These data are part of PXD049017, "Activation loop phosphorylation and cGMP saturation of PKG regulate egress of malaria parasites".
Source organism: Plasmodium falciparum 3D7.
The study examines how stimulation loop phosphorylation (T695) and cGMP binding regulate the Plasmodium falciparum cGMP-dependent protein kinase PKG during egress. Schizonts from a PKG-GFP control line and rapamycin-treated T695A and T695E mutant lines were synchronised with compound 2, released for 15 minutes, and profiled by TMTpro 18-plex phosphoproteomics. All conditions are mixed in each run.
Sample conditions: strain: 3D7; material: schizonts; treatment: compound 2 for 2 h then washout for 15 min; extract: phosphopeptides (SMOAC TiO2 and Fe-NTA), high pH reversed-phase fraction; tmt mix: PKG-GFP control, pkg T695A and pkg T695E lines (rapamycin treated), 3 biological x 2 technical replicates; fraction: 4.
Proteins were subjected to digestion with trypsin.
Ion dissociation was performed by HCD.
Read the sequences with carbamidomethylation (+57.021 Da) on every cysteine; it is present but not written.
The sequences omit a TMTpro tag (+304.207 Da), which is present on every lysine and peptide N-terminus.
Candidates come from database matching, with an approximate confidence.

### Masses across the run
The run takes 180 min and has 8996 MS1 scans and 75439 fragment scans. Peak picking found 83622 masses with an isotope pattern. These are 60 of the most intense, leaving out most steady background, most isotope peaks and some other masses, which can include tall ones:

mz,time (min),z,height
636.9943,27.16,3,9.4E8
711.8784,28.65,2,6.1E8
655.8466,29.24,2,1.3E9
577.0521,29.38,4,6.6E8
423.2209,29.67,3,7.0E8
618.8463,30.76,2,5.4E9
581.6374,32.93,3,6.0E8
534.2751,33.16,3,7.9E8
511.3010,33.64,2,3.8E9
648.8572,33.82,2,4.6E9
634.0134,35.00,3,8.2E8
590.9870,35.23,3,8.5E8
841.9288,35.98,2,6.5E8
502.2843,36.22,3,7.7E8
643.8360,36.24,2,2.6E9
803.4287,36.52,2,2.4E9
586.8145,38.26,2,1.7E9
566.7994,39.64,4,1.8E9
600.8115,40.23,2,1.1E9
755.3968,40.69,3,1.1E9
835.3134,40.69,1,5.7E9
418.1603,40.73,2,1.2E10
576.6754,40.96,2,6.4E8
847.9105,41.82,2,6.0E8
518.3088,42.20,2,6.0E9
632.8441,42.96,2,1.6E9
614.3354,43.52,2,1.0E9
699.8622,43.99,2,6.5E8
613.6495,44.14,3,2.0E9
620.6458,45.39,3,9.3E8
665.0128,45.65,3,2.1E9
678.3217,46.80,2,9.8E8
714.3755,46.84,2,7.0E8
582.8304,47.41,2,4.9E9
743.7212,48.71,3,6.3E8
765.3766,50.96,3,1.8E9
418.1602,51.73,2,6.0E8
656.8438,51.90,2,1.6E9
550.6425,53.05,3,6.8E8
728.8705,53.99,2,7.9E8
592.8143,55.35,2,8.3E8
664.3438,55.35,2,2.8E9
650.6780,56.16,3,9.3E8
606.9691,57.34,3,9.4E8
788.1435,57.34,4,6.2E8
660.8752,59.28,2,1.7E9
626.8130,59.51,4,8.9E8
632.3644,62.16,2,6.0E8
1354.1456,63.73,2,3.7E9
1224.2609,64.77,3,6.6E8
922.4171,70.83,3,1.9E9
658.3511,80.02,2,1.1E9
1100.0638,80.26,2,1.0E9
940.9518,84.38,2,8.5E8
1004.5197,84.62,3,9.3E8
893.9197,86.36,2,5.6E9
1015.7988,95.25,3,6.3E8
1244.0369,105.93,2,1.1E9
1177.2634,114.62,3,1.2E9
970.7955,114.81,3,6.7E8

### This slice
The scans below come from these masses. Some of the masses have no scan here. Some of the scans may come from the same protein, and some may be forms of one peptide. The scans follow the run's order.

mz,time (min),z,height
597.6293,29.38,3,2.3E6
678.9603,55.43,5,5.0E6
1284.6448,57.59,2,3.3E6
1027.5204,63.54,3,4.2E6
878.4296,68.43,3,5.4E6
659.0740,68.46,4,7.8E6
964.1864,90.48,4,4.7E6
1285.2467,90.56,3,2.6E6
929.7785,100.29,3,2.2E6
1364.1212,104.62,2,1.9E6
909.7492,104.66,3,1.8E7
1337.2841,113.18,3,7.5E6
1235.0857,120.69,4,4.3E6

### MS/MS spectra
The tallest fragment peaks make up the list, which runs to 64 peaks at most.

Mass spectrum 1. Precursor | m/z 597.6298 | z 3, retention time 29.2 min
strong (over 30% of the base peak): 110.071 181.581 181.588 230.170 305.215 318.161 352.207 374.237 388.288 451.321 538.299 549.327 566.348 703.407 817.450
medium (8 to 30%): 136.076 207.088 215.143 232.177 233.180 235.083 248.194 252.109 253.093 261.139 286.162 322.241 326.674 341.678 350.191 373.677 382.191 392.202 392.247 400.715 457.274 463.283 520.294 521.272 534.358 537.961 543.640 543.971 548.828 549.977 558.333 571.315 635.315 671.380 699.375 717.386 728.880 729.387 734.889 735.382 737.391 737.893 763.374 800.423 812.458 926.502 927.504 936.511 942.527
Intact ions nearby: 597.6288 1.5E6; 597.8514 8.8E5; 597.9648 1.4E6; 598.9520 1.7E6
ID: S[Phospho]M[Oxidation]NQINHDK (confidence 99%)
Source protein: Pseudouridylate synthase, putative (PF3D7_0914000, Q8I312)
Fragment ions: 451.321 y(1); 566.348 y(2); 703.407 y(3); 352.207 y(3)(2+); 817.450 y(4); 549.327 y(2)-NH3; 800.423 y(4)-NH3; 400.715 y(4)-NH3(2+); 521.272 b(2)-H3PO4; 635.315 b(3)-H3PO4; 763.374 b(4)-H3PO4; 110.071 imm(H); 305.215 cleaved tag

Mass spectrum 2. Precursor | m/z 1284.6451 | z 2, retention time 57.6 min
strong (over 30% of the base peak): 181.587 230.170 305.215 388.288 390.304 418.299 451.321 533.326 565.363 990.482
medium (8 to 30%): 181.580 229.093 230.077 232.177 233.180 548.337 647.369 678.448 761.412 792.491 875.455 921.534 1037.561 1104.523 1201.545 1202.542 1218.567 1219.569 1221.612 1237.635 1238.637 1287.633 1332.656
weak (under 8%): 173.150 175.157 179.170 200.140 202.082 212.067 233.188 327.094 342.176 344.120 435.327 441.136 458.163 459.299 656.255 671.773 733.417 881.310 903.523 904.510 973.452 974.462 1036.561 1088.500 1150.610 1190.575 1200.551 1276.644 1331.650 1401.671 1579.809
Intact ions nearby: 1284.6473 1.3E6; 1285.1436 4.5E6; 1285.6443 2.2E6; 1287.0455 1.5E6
ID: IDNNNDNNISNDENINK (confidence 99%)
Source protein: CCZ1/INTU/HSP4 first Longin domain-containing protein (PF3D7_1107200, Q8IIT1)
Fragment ions: 451.321 y(1); 565.363 y(2); 678.448 y(3); 792.491 y(4); 921.534 y(5); 1036.561 y(6); 1150.610 y(7); 1237.635 y(8); 418.299 b(1); 533.326 b(2); 647.369 b(3); 761.412 b(4); 875.455 b(5); 990.482 b(6); 1104.523 b(7); 1218.567 b(8); 1331.650 b(9); 548.337 y(2)-NH3; 903.523 y(5)-H2O; 904.510 y(5)-NH3; 973.452 b(6)-NH3; 1200.551 b(8)-H2O; 1201.545 b(8)-NH3; 1401.671 b(10)-NH3; 390.304 a(1); 733.417 a(4); 1190.575 a(8); 202.082 int(SN); 229.093 int(NN); 230.077 int(DN); 342.176 int(NNI); 344.120 int(DNN); 458.163 int(DNNN); 305.215 cleaved tag; 1202.542 b(8)-NH3 M+1; 1219.569 b(8) M+1; 1332.656 b(9) M+1

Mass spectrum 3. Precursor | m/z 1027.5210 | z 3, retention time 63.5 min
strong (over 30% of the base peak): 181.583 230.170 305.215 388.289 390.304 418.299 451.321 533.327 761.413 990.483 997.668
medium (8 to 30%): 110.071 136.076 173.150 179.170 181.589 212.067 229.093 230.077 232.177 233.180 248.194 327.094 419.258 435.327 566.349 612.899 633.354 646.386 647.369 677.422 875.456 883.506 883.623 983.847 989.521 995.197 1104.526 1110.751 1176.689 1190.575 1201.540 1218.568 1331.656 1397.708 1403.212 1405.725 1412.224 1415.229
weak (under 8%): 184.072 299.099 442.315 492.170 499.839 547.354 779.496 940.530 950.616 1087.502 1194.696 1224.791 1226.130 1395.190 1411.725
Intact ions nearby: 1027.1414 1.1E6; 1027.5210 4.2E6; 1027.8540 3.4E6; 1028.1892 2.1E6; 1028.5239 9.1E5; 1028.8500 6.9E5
Against scan 2, this peptide measures about 512.27 Da heavier. Shared peaks include scan 2's b(3), b(4), b(5), b(6), b(7), b(8), b(9) and y(1).
ID: IDNNNDNNIS[Phospho]NDENINKK (confidence 99%)
Source protein: CCZ1/INTU/HSP4 first Longin domain-containing protein (PF3D7_1107200, Q8IIT1)
Fragment ions: 451.321 y(1); 883.623 y(2); 442.315 y(2)(2+); 997.668 y(3); 1110.751 y(4); 1224.791 y(5); 612.899 y(5)(2+); 677.422 y(6)(2+); 418.299 b(1); 533.327 b(2); 647.369 b(3); 761.413 b(4); 875.456 b(5); 990.483 b(6); 1104.526 b(7); 1218.568 b(8); 1331.656 b(9); 1087.502 b(7)-NH3; 1201.540 b(8)-NH3; 390.304 a(1); 1190.575 a(8); 229.093 int(NN); 230.077 int(DN); 547.354 int(NK); 305.215 cleaved tag

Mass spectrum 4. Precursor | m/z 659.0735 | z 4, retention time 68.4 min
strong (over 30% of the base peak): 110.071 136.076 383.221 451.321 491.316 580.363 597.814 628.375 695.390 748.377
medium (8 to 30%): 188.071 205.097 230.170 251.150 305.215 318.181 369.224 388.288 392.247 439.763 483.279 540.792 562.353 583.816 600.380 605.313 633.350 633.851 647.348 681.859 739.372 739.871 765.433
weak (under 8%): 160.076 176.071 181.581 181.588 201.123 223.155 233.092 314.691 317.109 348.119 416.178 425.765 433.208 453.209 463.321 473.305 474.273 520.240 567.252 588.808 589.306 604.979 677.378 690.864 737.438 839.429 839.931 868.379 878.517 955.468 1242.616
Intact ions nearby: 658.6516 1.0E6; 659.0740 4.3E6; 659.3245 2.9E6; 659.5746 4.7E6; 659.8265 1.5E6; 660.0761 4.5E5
ID: SVHHLSDNVSDLS[Phospho]YDEK (confidence 70%); else SVHHLSDNVS[Phospho]DLSYDEK (confidence 30%)
Source protein: Calcium-dependent protein kinase 7 (PF3D7_1123100, Q8IID2)
Fragment ions (top candidate): 451.321 y(1); 580.363 y(2); 695.390 y(3); 392.247 b(1); 491.316 b(2); 628.375 b(3); 314.691 b(3)(2+); 765.433 b(4); 383.221 b(4)(2+); 878.517 b(5); 439.763 b(5)(2+); 483.279 b(6)(2+); 540.792 b(7)(2+); 597.814 b(8)(2+); 647.348 b(9)(2+); 690.864 b(10)(2+); 748.377 b(11)(2+); 562.353 y(2)-H2O; 677.378 y(3)-H2O; 1242.616 y(8)-H3PO4; 473.305 b(2)-H2O; 474.273 b(6)-H2O(2+); 588.808 b(8)-H2O(2+); 589.306 b(8)-NH3(2+); 681.859 b(10)-H2O(2+); 739.372 b(11)-H2O(2+); 739.871 b(11)-NH3(2+); 839.429 b(13)-H3PO4(2+); 463.321 a(2); 600.380 a(3); 737.438 a(4); 201.123 int(LS); 223.155 int(HL-CO); 251.150 int(HL); 317.109 int(SDN); 416.178 int(SDNV); 453.209 int(HLSD); 110.071 imm(H); 136.076 imm(Y); 305.215 cleaved tag; 839.931 b(13)-H3PO4(2+) M+1

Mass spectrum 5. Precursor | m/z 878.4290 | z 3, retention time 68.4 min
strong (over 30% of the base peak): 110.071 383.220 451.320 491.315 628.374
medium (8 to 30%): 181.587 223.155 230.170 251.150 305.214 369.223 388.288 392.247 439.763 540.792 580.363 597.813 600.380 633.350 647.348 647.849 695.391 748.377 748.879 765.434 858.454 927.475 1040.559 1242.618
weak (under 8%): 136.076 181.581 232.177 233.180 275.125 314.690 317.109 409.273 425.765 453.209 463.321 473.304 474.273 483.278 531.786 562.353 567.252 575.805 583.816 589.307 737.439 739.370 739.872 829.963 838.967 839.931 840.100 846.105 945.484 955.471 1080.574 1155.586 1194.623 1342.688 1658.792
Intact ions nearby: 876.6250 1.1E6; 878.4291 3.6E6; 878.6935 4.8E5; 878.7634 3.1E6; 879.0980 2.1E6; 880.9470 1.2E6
ID: SVHHLSDNVSDLS[Phospho]YDEK (confidence 99%)
Source protein: Calcium-dependent protein kinase 7 (PF3D7_1123100, Q8IID2)
Fragment ions: 451.320 y(1); 580.363 y(2); 695.391 y(3); 858.454 y(4); 392.247 b(1); 491.315 b(2); 628.374 b(3); 314.690 b(3)(2+); 765.434 b(4); 383.220 b(4)(2+); 439.763 b(5)(2+); 483.278 b(6)(2+); 1080.574 b(7); 540.792 b(7)(2+); 1194.623 b(8); 597.813 b(8)(2+); 647.348 b(9)(2+); 748.377 b(11)(2+); 562.353 y(2)-H2O; 927.475 y(5)-H3PO4; 1040.559 y(6)-H3PO4; 1155.586 y(7)-H3PO4; 1242.618 y(8)-H3PO4; 473.304 b(2)-H2O; 474.273 b(6)-H2O(2+); 531.786 b(7)-H2O(2+); 739.370 b(11)-H2O(2+); 463.321 a(2); 600.380 a(3); 737.439 a(4); 223.155 int(HL-CO); 251.150 int(HL); 275.125 int(HH); 317.109 int(SDN); 453.209 int(HLSD); 110.071 imm(H); 136.076 imm(Y); 305.214 cleaved tag; 739.872 b(11)-H2O(2+) M+1; 748.879 b(11)(2+) M+1

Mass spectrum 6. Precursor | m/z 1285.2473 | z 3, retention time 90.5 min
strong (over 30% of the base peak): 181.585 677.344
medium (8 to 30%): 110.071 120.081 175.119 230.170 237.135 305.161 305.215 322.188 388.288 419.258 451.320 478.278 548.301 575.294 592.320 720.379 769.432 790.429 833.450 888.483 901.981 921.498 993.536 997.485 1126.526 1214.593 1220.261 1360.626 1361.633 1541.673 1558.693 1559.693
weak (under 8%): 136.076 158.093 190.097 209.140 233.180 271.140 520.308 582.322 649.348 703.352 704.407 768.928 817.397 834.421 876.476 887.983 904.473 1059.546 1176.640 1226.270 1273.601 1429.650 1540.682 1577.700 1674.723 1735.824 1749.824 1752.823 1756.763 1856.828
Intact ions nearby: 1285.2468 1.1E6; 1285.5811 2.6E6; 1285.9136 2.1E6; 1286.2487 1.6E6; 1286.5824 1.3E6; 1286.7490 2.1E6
ID: NEEINKAEEHVT[Phospho]DES[Phospho]SFEYNQNGVFR (confidence 90%); else NEEINKAEEHVT[Phospho]DESS[Phospho]FEYNQNGVFR (confidence 10%)
Source protein: Calcium-dependent protein kinase 7 (PF3D7_1123100, Q8IID2)
Fragment ions (top candidate): 175.119 y(1); 322.188 y(2); 478.278 y(4); 592.320 y(5); 720.379 y(6); 834.421 y(7); 997.485 y(8); 1126.526 y(9); 1273.601 y(10); 1360.626 y(11); 419.258 b(1); 548.301 b(2); 677.344 b(3); 790.429 b(4); 904.473 b(5); 704.407 b(7)(2+); 768.928 b(8)(2+); 833.450 b(9)(2+); 901.981 b(10)(2+); 158.093 y(1)-NH3; 305.161 y(2)-NH3; 575.294 y(5)-NH3; 703.352 y(6)-NH3; 817.397 y(7)-NH3; 1429.650 y(12)-H3PO4; 1558.693 y(13)-H3PO4; 520.308 a(2); 649.348 a(3); 876.476 a(5); 209.140 int(HV-CO); 237.135 int(HV); 271.140 int(NGV); 110.071 imm(H); 120.081 imm(F); 136.076 imm(Y); 305.215 cleaved tag; 769.432 b(8)(2+) M+1; 1361.633 y(11) M+1; 1559.693 y(13)-H3PO4 M+1

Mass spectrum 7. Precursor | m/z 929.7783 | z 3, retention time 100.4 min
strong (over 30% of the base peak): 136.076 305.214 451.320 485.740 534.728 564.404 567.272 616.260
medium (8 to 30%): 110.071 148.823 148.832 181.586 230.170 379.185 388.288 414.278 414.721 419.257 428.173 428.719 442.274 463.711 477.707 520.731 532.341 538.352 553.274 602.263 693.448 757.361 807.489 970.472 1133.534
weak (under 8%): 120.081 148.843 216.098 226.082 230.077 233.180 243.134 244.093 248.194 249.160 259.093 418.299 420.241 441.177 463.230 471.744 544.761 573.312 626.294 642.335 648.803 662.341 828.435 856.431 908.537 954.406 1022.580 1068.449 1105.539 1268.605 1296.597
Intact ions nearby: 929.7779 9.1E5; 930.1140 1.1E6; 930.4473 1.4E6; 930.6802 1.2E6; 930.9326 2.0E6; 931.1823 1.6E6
ID: HMS[Phospho]DVNYYLEENTNEIK (confidence 99%)
Source protein: Plasmodium RESA N-terminal domain-containing protein (PF3D7_1476300, Q8IK74)
Fragment ions: 451.320 y(1); 564.404 y(2); 693.448 y(3); 807.489 y(4); 908.537 y(5); 1022.580 y(6); 442.274 b(1); 573.312 b(2); 428.173 b(4)(2+); 954.406 b(5); 477.707 b(5)(2+); 1068.449 b(6); 534.728 b(6)(2+); 616.260 b(7)(2+); 642.335 b(3)-H3PO4; 757.361 b(4)-H3PO4; 379.185 b(4)-H3PO4(2+); 856.431 b(5)-H3PO4; 428.719 b(5)-H3PO4(2+); 970.472 b(6)-H3PO4; 485.740 b(6)-H3PO4(2+); 1133.534 b(7)-H3PO4; 567.272 b(7)-H3PO4(2+); 1296.597 b(8)-H3PO4; 648.803 b(8)-H3PO4(2+); 414.278 a(1); 216.098 int(NT); 226.082 int(EN-H2O); 243.134 int(LE); 244.093 int(EN); 259.093 int(EE); 441.177 int(NYY); 110.071 imm(H); 136.076 imm(Y); 305.214 cleaved tag

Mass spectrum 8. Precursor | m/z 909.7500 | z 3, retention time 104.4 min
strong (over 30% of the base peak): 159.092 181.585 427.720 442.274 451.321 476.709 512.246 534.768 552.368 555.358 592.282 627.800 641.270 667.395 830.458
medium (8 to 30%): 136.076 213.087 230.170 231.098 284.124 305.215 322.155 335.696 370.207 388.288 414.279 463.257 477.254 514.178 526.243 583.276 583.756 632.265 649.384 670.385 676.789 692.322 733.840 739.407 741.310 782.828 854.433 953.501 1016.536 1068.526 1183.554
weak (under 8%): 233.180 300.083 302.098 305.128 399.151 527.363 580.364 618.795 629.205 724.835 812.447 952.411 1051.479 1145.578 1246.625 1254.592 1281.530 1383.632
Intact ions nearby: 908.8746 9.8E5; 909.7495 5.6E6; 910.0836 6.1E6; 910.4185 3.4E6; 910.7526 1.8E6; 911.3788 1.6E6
ID: HIDS[Phospho]DVDDAETEWYDTK (confidence 99%)
Source protein: Plasmodium RESA N-terminal domain-containing protein (PF3D7_1476300, Q8IK74)
Fragment ions: 451.321 y(1); 552.368 y(2); 667.395 y(3); 830.458 y(4); 1016.536 y(5); 1145.578 y(6); 1246.625 y(7); 442.274 b(1); 555.358 b(2); 670.385 b(3); 335.696 b(3)(2+); 952.411 b(5); 476.709 b(5)(2+); 1051.479 b(6); 526.243 b(6)(2+); 583.756 b(7)(2+); 1281.530 b(8); 641.270 b(8)(2+); 676.789 b(9)(2+); 741.310 b(10)(2+); 649.384 y(3)-H2O; 812.447 y(4)-H2O; 739.407 b(4)-H3PO4; 370.207 b(4)-H3PO4(2+); 854.433 b(5)-H3PO4; 427.720 b(5)-H3PO4(2+); 953.501 b(6)-H3PO4; 477.254 b(6)-H3PO4(2+); 1068.526 b(7)-H3PO4; 534.768 b(7)-H3PO4(2+); 1183.554 b(8)-H3PO4; 592.282 b(8)-H3PO4(2+); 632.265 b(8)-H2O(2+); 1254.592 b(9)-H3PO4; 627.800 b(9)-H3PO4(2+); 1383.632 b(10)-H3PO4; 692.322 b(10)-H3PO4(2+); 782.828 b(11)-H2O(2+); 414.279 a(1); 527.363 a(2); 213.087 int(ET-H2O); 231.098 int(ET); 302.098 int(DDA); 136.076 imm(Y); 159.092 imm(W); 305.215 cleaved tag

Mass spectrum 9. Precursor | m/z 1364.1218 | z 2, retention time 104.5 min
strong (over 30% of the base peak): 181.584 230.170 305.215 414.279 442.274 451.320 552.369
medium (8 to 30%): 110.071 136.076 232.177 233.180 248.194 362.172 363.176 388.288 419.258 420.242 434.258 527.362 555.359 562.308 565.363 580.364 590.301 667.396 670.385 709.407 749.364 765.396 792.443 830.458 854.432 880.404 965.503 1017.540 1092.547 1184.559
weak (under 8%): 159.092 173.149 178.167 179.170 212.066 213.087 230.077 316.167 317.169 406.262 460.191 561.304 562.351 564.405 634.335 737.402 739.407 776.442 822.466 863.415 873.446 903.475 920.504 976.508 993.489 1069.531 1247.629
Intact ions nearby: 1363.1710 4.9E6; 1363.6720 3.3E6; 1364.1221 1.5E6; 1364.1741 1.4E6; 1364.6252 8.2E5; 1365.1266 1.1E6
Same neutral mass as scan 8, in a different charge state and at about the same time. Recurring here: that scan's b(1), b(2), b(3), y(1), y(2), y(3) and y(4).
ID: HIDS[Phospho]DVDDAETEWYDTK (confidence 95%)
Source protein: Plasmodium RESA N-terminal domain-containing protein (PF3D7_1476300, Q8IK74)
Fragment ions: 451.320 y(1); 552.369 y(2); 667.396 y(3); 830.458 y(4); 442.274 b(1); 555.359 b(2); 670.385 b(3); 739.407 b(4)-H3PO4; 854.432 b(5)-H3PO4; 414.279 a(1); 527.362 a(2); 110.071 imm(H); 136.076 imm(Y); 159.092 imm(W); 305.215 cleaved tag

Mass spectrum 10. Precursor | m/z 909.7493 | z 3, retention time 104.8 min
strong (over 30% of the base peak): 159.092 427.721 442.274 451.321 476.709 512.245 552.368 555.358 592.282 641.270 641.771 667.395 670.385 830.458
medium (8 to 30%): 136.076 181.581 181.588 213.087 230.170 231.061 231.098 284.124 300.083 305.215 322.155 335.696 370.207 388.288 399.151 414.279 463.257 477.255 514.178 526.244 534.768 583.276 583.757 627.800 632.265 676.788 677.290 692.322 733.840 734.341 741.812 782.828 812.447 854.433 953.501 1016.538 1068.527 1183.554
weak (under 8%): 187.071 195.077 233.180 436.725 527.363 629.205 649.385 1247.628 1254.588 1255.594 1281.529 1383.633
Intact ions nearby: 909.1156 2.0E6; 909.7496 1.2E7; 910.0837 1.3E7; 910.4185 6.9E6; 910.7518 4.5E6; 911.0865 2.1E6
Same precursor as scan 8 and at about the same time. The peaks in common include that scan's b(8), b(8)(2+), b(9)(2+), y(1), y(2), y(3), y(4) and y(5).
ID: HIDS[Phospho]DVDDAETEWYDTK (confidence 99%)
Source protein: Plasmodium RESA N-terminal domain-containing protein (PF3D7_1476300, Q8IK74)
Fragment ions: 451.321 y(1); 552.368 y(2); 667.395 y(3); 830.458 y(4); 1016.538 y(5); 442.274 b(1); 555.358 b(2); 670.385 b(3); 335.696 b(3)(2+); 476.709 b(5)(2+); 526.244 b(6)(2+); 583.757 b(7)(2+); 1281.529 b(8); 641.270 b(8)(2+); 676.788 b(9)(2+); 649.385 y(3)-H2O; 812.447 y(4)-H2O; 370.207 b(4)-H3PO4(2+); 854.433 b(5)-H3PO4; 427.721 b(5)-H3PO4(2+); 953.501 b(6)-H3PO4; 477.255 b(6)-H3PO4(2+); 1068.527 b(7)-H3PO4; 534.768 b(7)-H3PO4(2+); 1183.554 b(8)-H3PO4; 592.282 b(8)-H3PO4(2+); 632.265 b(8)-H2O(2+); 1254.588 b(9)-H3PO4; 627.800 b(9)-H3PO4(2+); 1383.633 b(10)-H3PO4; 692.322 b(10)-H3PO4(2+); 782.828 b(11)-H2O(2+); 414.279 a(1); 527.363 a(2); 187.071 int(DA); 213.087 int(ET-H2O); 231.061 int(DD); 231.098 int(ET); 136.076 imm(Y); 159.092 imm(W); 305.215 cleaved tag; 641.771 b(8)(2+) M+1; 677.290 b(9)(2+) M+1; 1255.594 b(9)-H3PO4 M+1

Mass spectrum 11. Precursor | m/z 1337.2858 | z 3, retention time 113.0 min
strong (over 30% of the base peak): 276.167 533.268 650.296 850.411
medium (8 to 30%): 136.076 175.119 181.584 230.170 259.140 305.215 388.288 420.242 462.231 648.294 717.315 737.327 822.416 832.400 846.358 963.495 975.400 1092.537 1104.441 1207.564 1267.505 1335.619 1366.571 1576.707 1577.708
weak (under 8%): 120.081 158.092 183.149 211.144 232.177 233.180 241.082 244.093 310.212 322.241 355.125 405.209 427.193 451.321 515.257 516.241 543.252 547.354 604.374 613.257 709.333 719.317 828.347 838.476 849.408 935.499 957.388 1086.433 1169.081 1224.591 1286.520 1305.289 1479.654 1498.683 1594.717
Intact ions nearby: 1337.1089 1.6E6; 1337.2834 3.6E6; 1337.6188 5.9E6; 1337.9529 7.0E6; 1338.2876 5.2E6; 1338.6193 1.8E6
ID: DDDSLLEDQYSFGNKPIVYEEES[Phospho]DAGETR (confidence 99%)
Source protein: Plasmodium RESA N-terminal domain-containing protein (PF3D7_1476300, Q8IK74)
Fragment ions: 175.119 y(1); 276.167 y(2); 405.209 y(3); 462.231 y(4); 533.268 y(5); 648.294 y(6); 420.242 b(1); 650.296 b(3); 737.327 b(4); 850.411 b(5); 963.495 b(6); 1092.537 b(7); 1207.564 b(8); 1335.619 b(9); 1498.683 b(10); 158.092 y(1)-NH3; 259.140 y(2)-NH3; 515.257 y(5)-H2O; 516.241 y(5)-NH3; 717.315 y(7)-H3PO4; 846.358 y(8)-H3PO4; 975.400 y(9)-H3PO4; 1104.441 y(10)-H3PO4; 1267.505 y(11)-H3PO4; 1366.571 y(12)-H3PO4; 1479.654 y(13)-H3PO4; 1576.707 y(14)-H3PO4; 719.317 b(4)-H2O; 832.400 b(5)-H2O; 709.333 a(4); 822.416 a(5); 935.499 a(6); 183.149 int(PI-CO); 211.144 int(PI); 244.093 int(DQ); 310.212 int(PIV); 547.354 int(NK); 604.374 int(GNK); 120.081 imm(F); 136.076 imm(Y); 305.215 cleaved tag; 1577.708 y(14)-H3PO4 M+1

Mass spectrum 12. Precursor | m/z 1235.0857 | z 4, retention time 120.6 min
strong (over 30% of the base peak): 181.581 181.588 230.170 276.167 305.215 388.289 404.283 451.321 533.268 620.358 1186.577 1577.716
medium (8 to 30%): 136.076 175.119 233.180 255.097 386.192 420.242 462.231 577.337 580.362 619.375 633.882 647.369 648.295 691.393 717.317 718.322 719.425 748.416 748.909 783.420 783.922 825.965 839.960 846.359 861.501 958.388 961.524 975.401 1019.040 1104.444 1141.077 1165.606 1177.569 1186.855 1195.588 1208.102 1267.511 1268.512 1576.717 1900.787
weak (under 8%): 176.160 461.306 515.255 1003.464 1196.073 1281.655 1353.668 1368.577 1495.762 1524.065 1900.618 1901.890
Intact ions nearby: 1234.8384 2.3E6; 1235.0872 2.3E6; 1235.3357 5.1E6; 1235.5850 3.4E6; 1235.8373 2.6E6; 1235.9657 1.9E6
ID: VTDVKDDDS[Phospho]LLEDQYSFGNKPIVYEEES[Phospho]DAGETR via the M+1 peak (confidence 98%)
Source protein: Plasmodium RESA N-terminal domain-containing protein (PF3D7_1476300, Q8IK74)
Fragment ions: 175.119 y(1); 276.167 y(2); 462.231 y(4); 533.268 y(5); 648.295 y(6); 404.283 b(1); 620.358 b(3); 719.425 b(4); 633.882 b(6)(2+); 691.393 b(7)(2+); 748.909 b(8)(2+); 515.255 y(5)-H2O; 717.317 y(7)-H3PO4; 846.359 y(8)-H3PO4; 975.401 y(9)-H3PO4; 1104.444 y(10)-H3PO4; 1267.511 y(11)-H3PO4; 1576.717 y(14)-H3PO4; 783.420 b(9)-H3PO4(2+); 839.960 b(10)-H3PO4(2+); 136.076 imm(Y); 305.215 cleaved tag; 718.322 y(7)-H3PO4 M+1; 783.922 b(9)-H3PO4(2+) M+1; 1268.512 y(11)-H3PO4 M+1; 1577.716 y(14)-H3PO4 M+1

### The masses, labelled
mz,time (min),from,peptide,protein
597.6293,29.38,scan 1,S[Phospho]M[Oxidation]NQINHDK,"Pseudouridylate synthase, putative (Q8I312)"
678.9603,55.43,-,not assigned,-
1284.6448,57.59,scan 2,IDNNNDNNISNDENINK,CCZ1/INTU/HSP4 first Longin domain-containing protein (Q8IIT1)
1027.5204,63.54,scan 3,IDNNNDNNIS[Phospho]NDENINKK,CCZ1/INTU/HSP4 first Longin domain-containing protein (Q8IIT1)
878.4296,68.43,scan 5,SVHHLSDNVSDLS[Phospho]YDEK,Calcium-dependent protein kinase 7 (Q8IID2)
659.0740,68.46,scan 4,SVHHLSDNVSDLS[Phospho]YDEK (site uncertain),Calcium-dependent protein kinase 7 (Q8IID2)
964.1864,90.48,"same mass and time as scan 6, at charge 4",NEEINKAEEHVT[Phospho]DES[Phospho]SFEYNQNGVFR (site uncertain),Calcium-dependent protein kinase 7 (Q8IID2)
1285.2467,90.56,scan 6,NEEINKAEEHVT[Phospho]DES[Phospho]SFEYNQNGVFR (site uncertain),Calcium-dependent protein kinase 7 (Q8IID2)
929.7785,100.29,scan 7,HMS[Phospho]DVNYYLEENTNEIK,Plasmodium RESA N-terminal domain-containing protein (Q8IK74)
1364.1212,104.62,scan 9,HIDS[Phospho]DVDDAETEWYDTK,Plasmodium RESA N-terminal domain-containing protein (Q8IK74)
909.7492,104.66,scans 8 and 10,HIDS[Phospho]DVDDAETEWYDTK,Plasmodium RESA N-terminal domain-containing protein (Q8IK74)
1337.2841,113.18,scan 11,DDDSLLEDQYSFGNKPIVYEEES[Phospho]DAGETR,Plasmodium RESA N-terminal domain-containing protein (Q8IK74)
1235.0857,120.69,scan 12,VTDVKDDDS[Phospho]LLEDQYSFGNKPIVYEEES[Phospho]DAGETR via the M+1 peak,Plasmodium RESA N-terminal domain-containing protein (Q8IK74)

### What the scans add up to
- Scans 2 and 3: 2 peptides of CCZ1/INTU/HSP4 first Longin domain-containing protein (PF3D7_1107200, Q8IIT1). These scans cover residues 557-574 of its 713 residues.
- Scans 4, 5 and 6: 2 peptides of Calcium-dependent protein kinase 7 (PF3D7_1123100, Q8IID2). These scans cover residues 1038-1054 and 1319-1344 of its 2265 residues.
- Scans 7, 8, 9, 10, 11 and 12: 4 peptides of Plasmodium RESA N-terminal domain-containing protein (PF3D7_1476300, Q8IK74). These scans cover residues 332-365 and 515-548 of its 572 residues.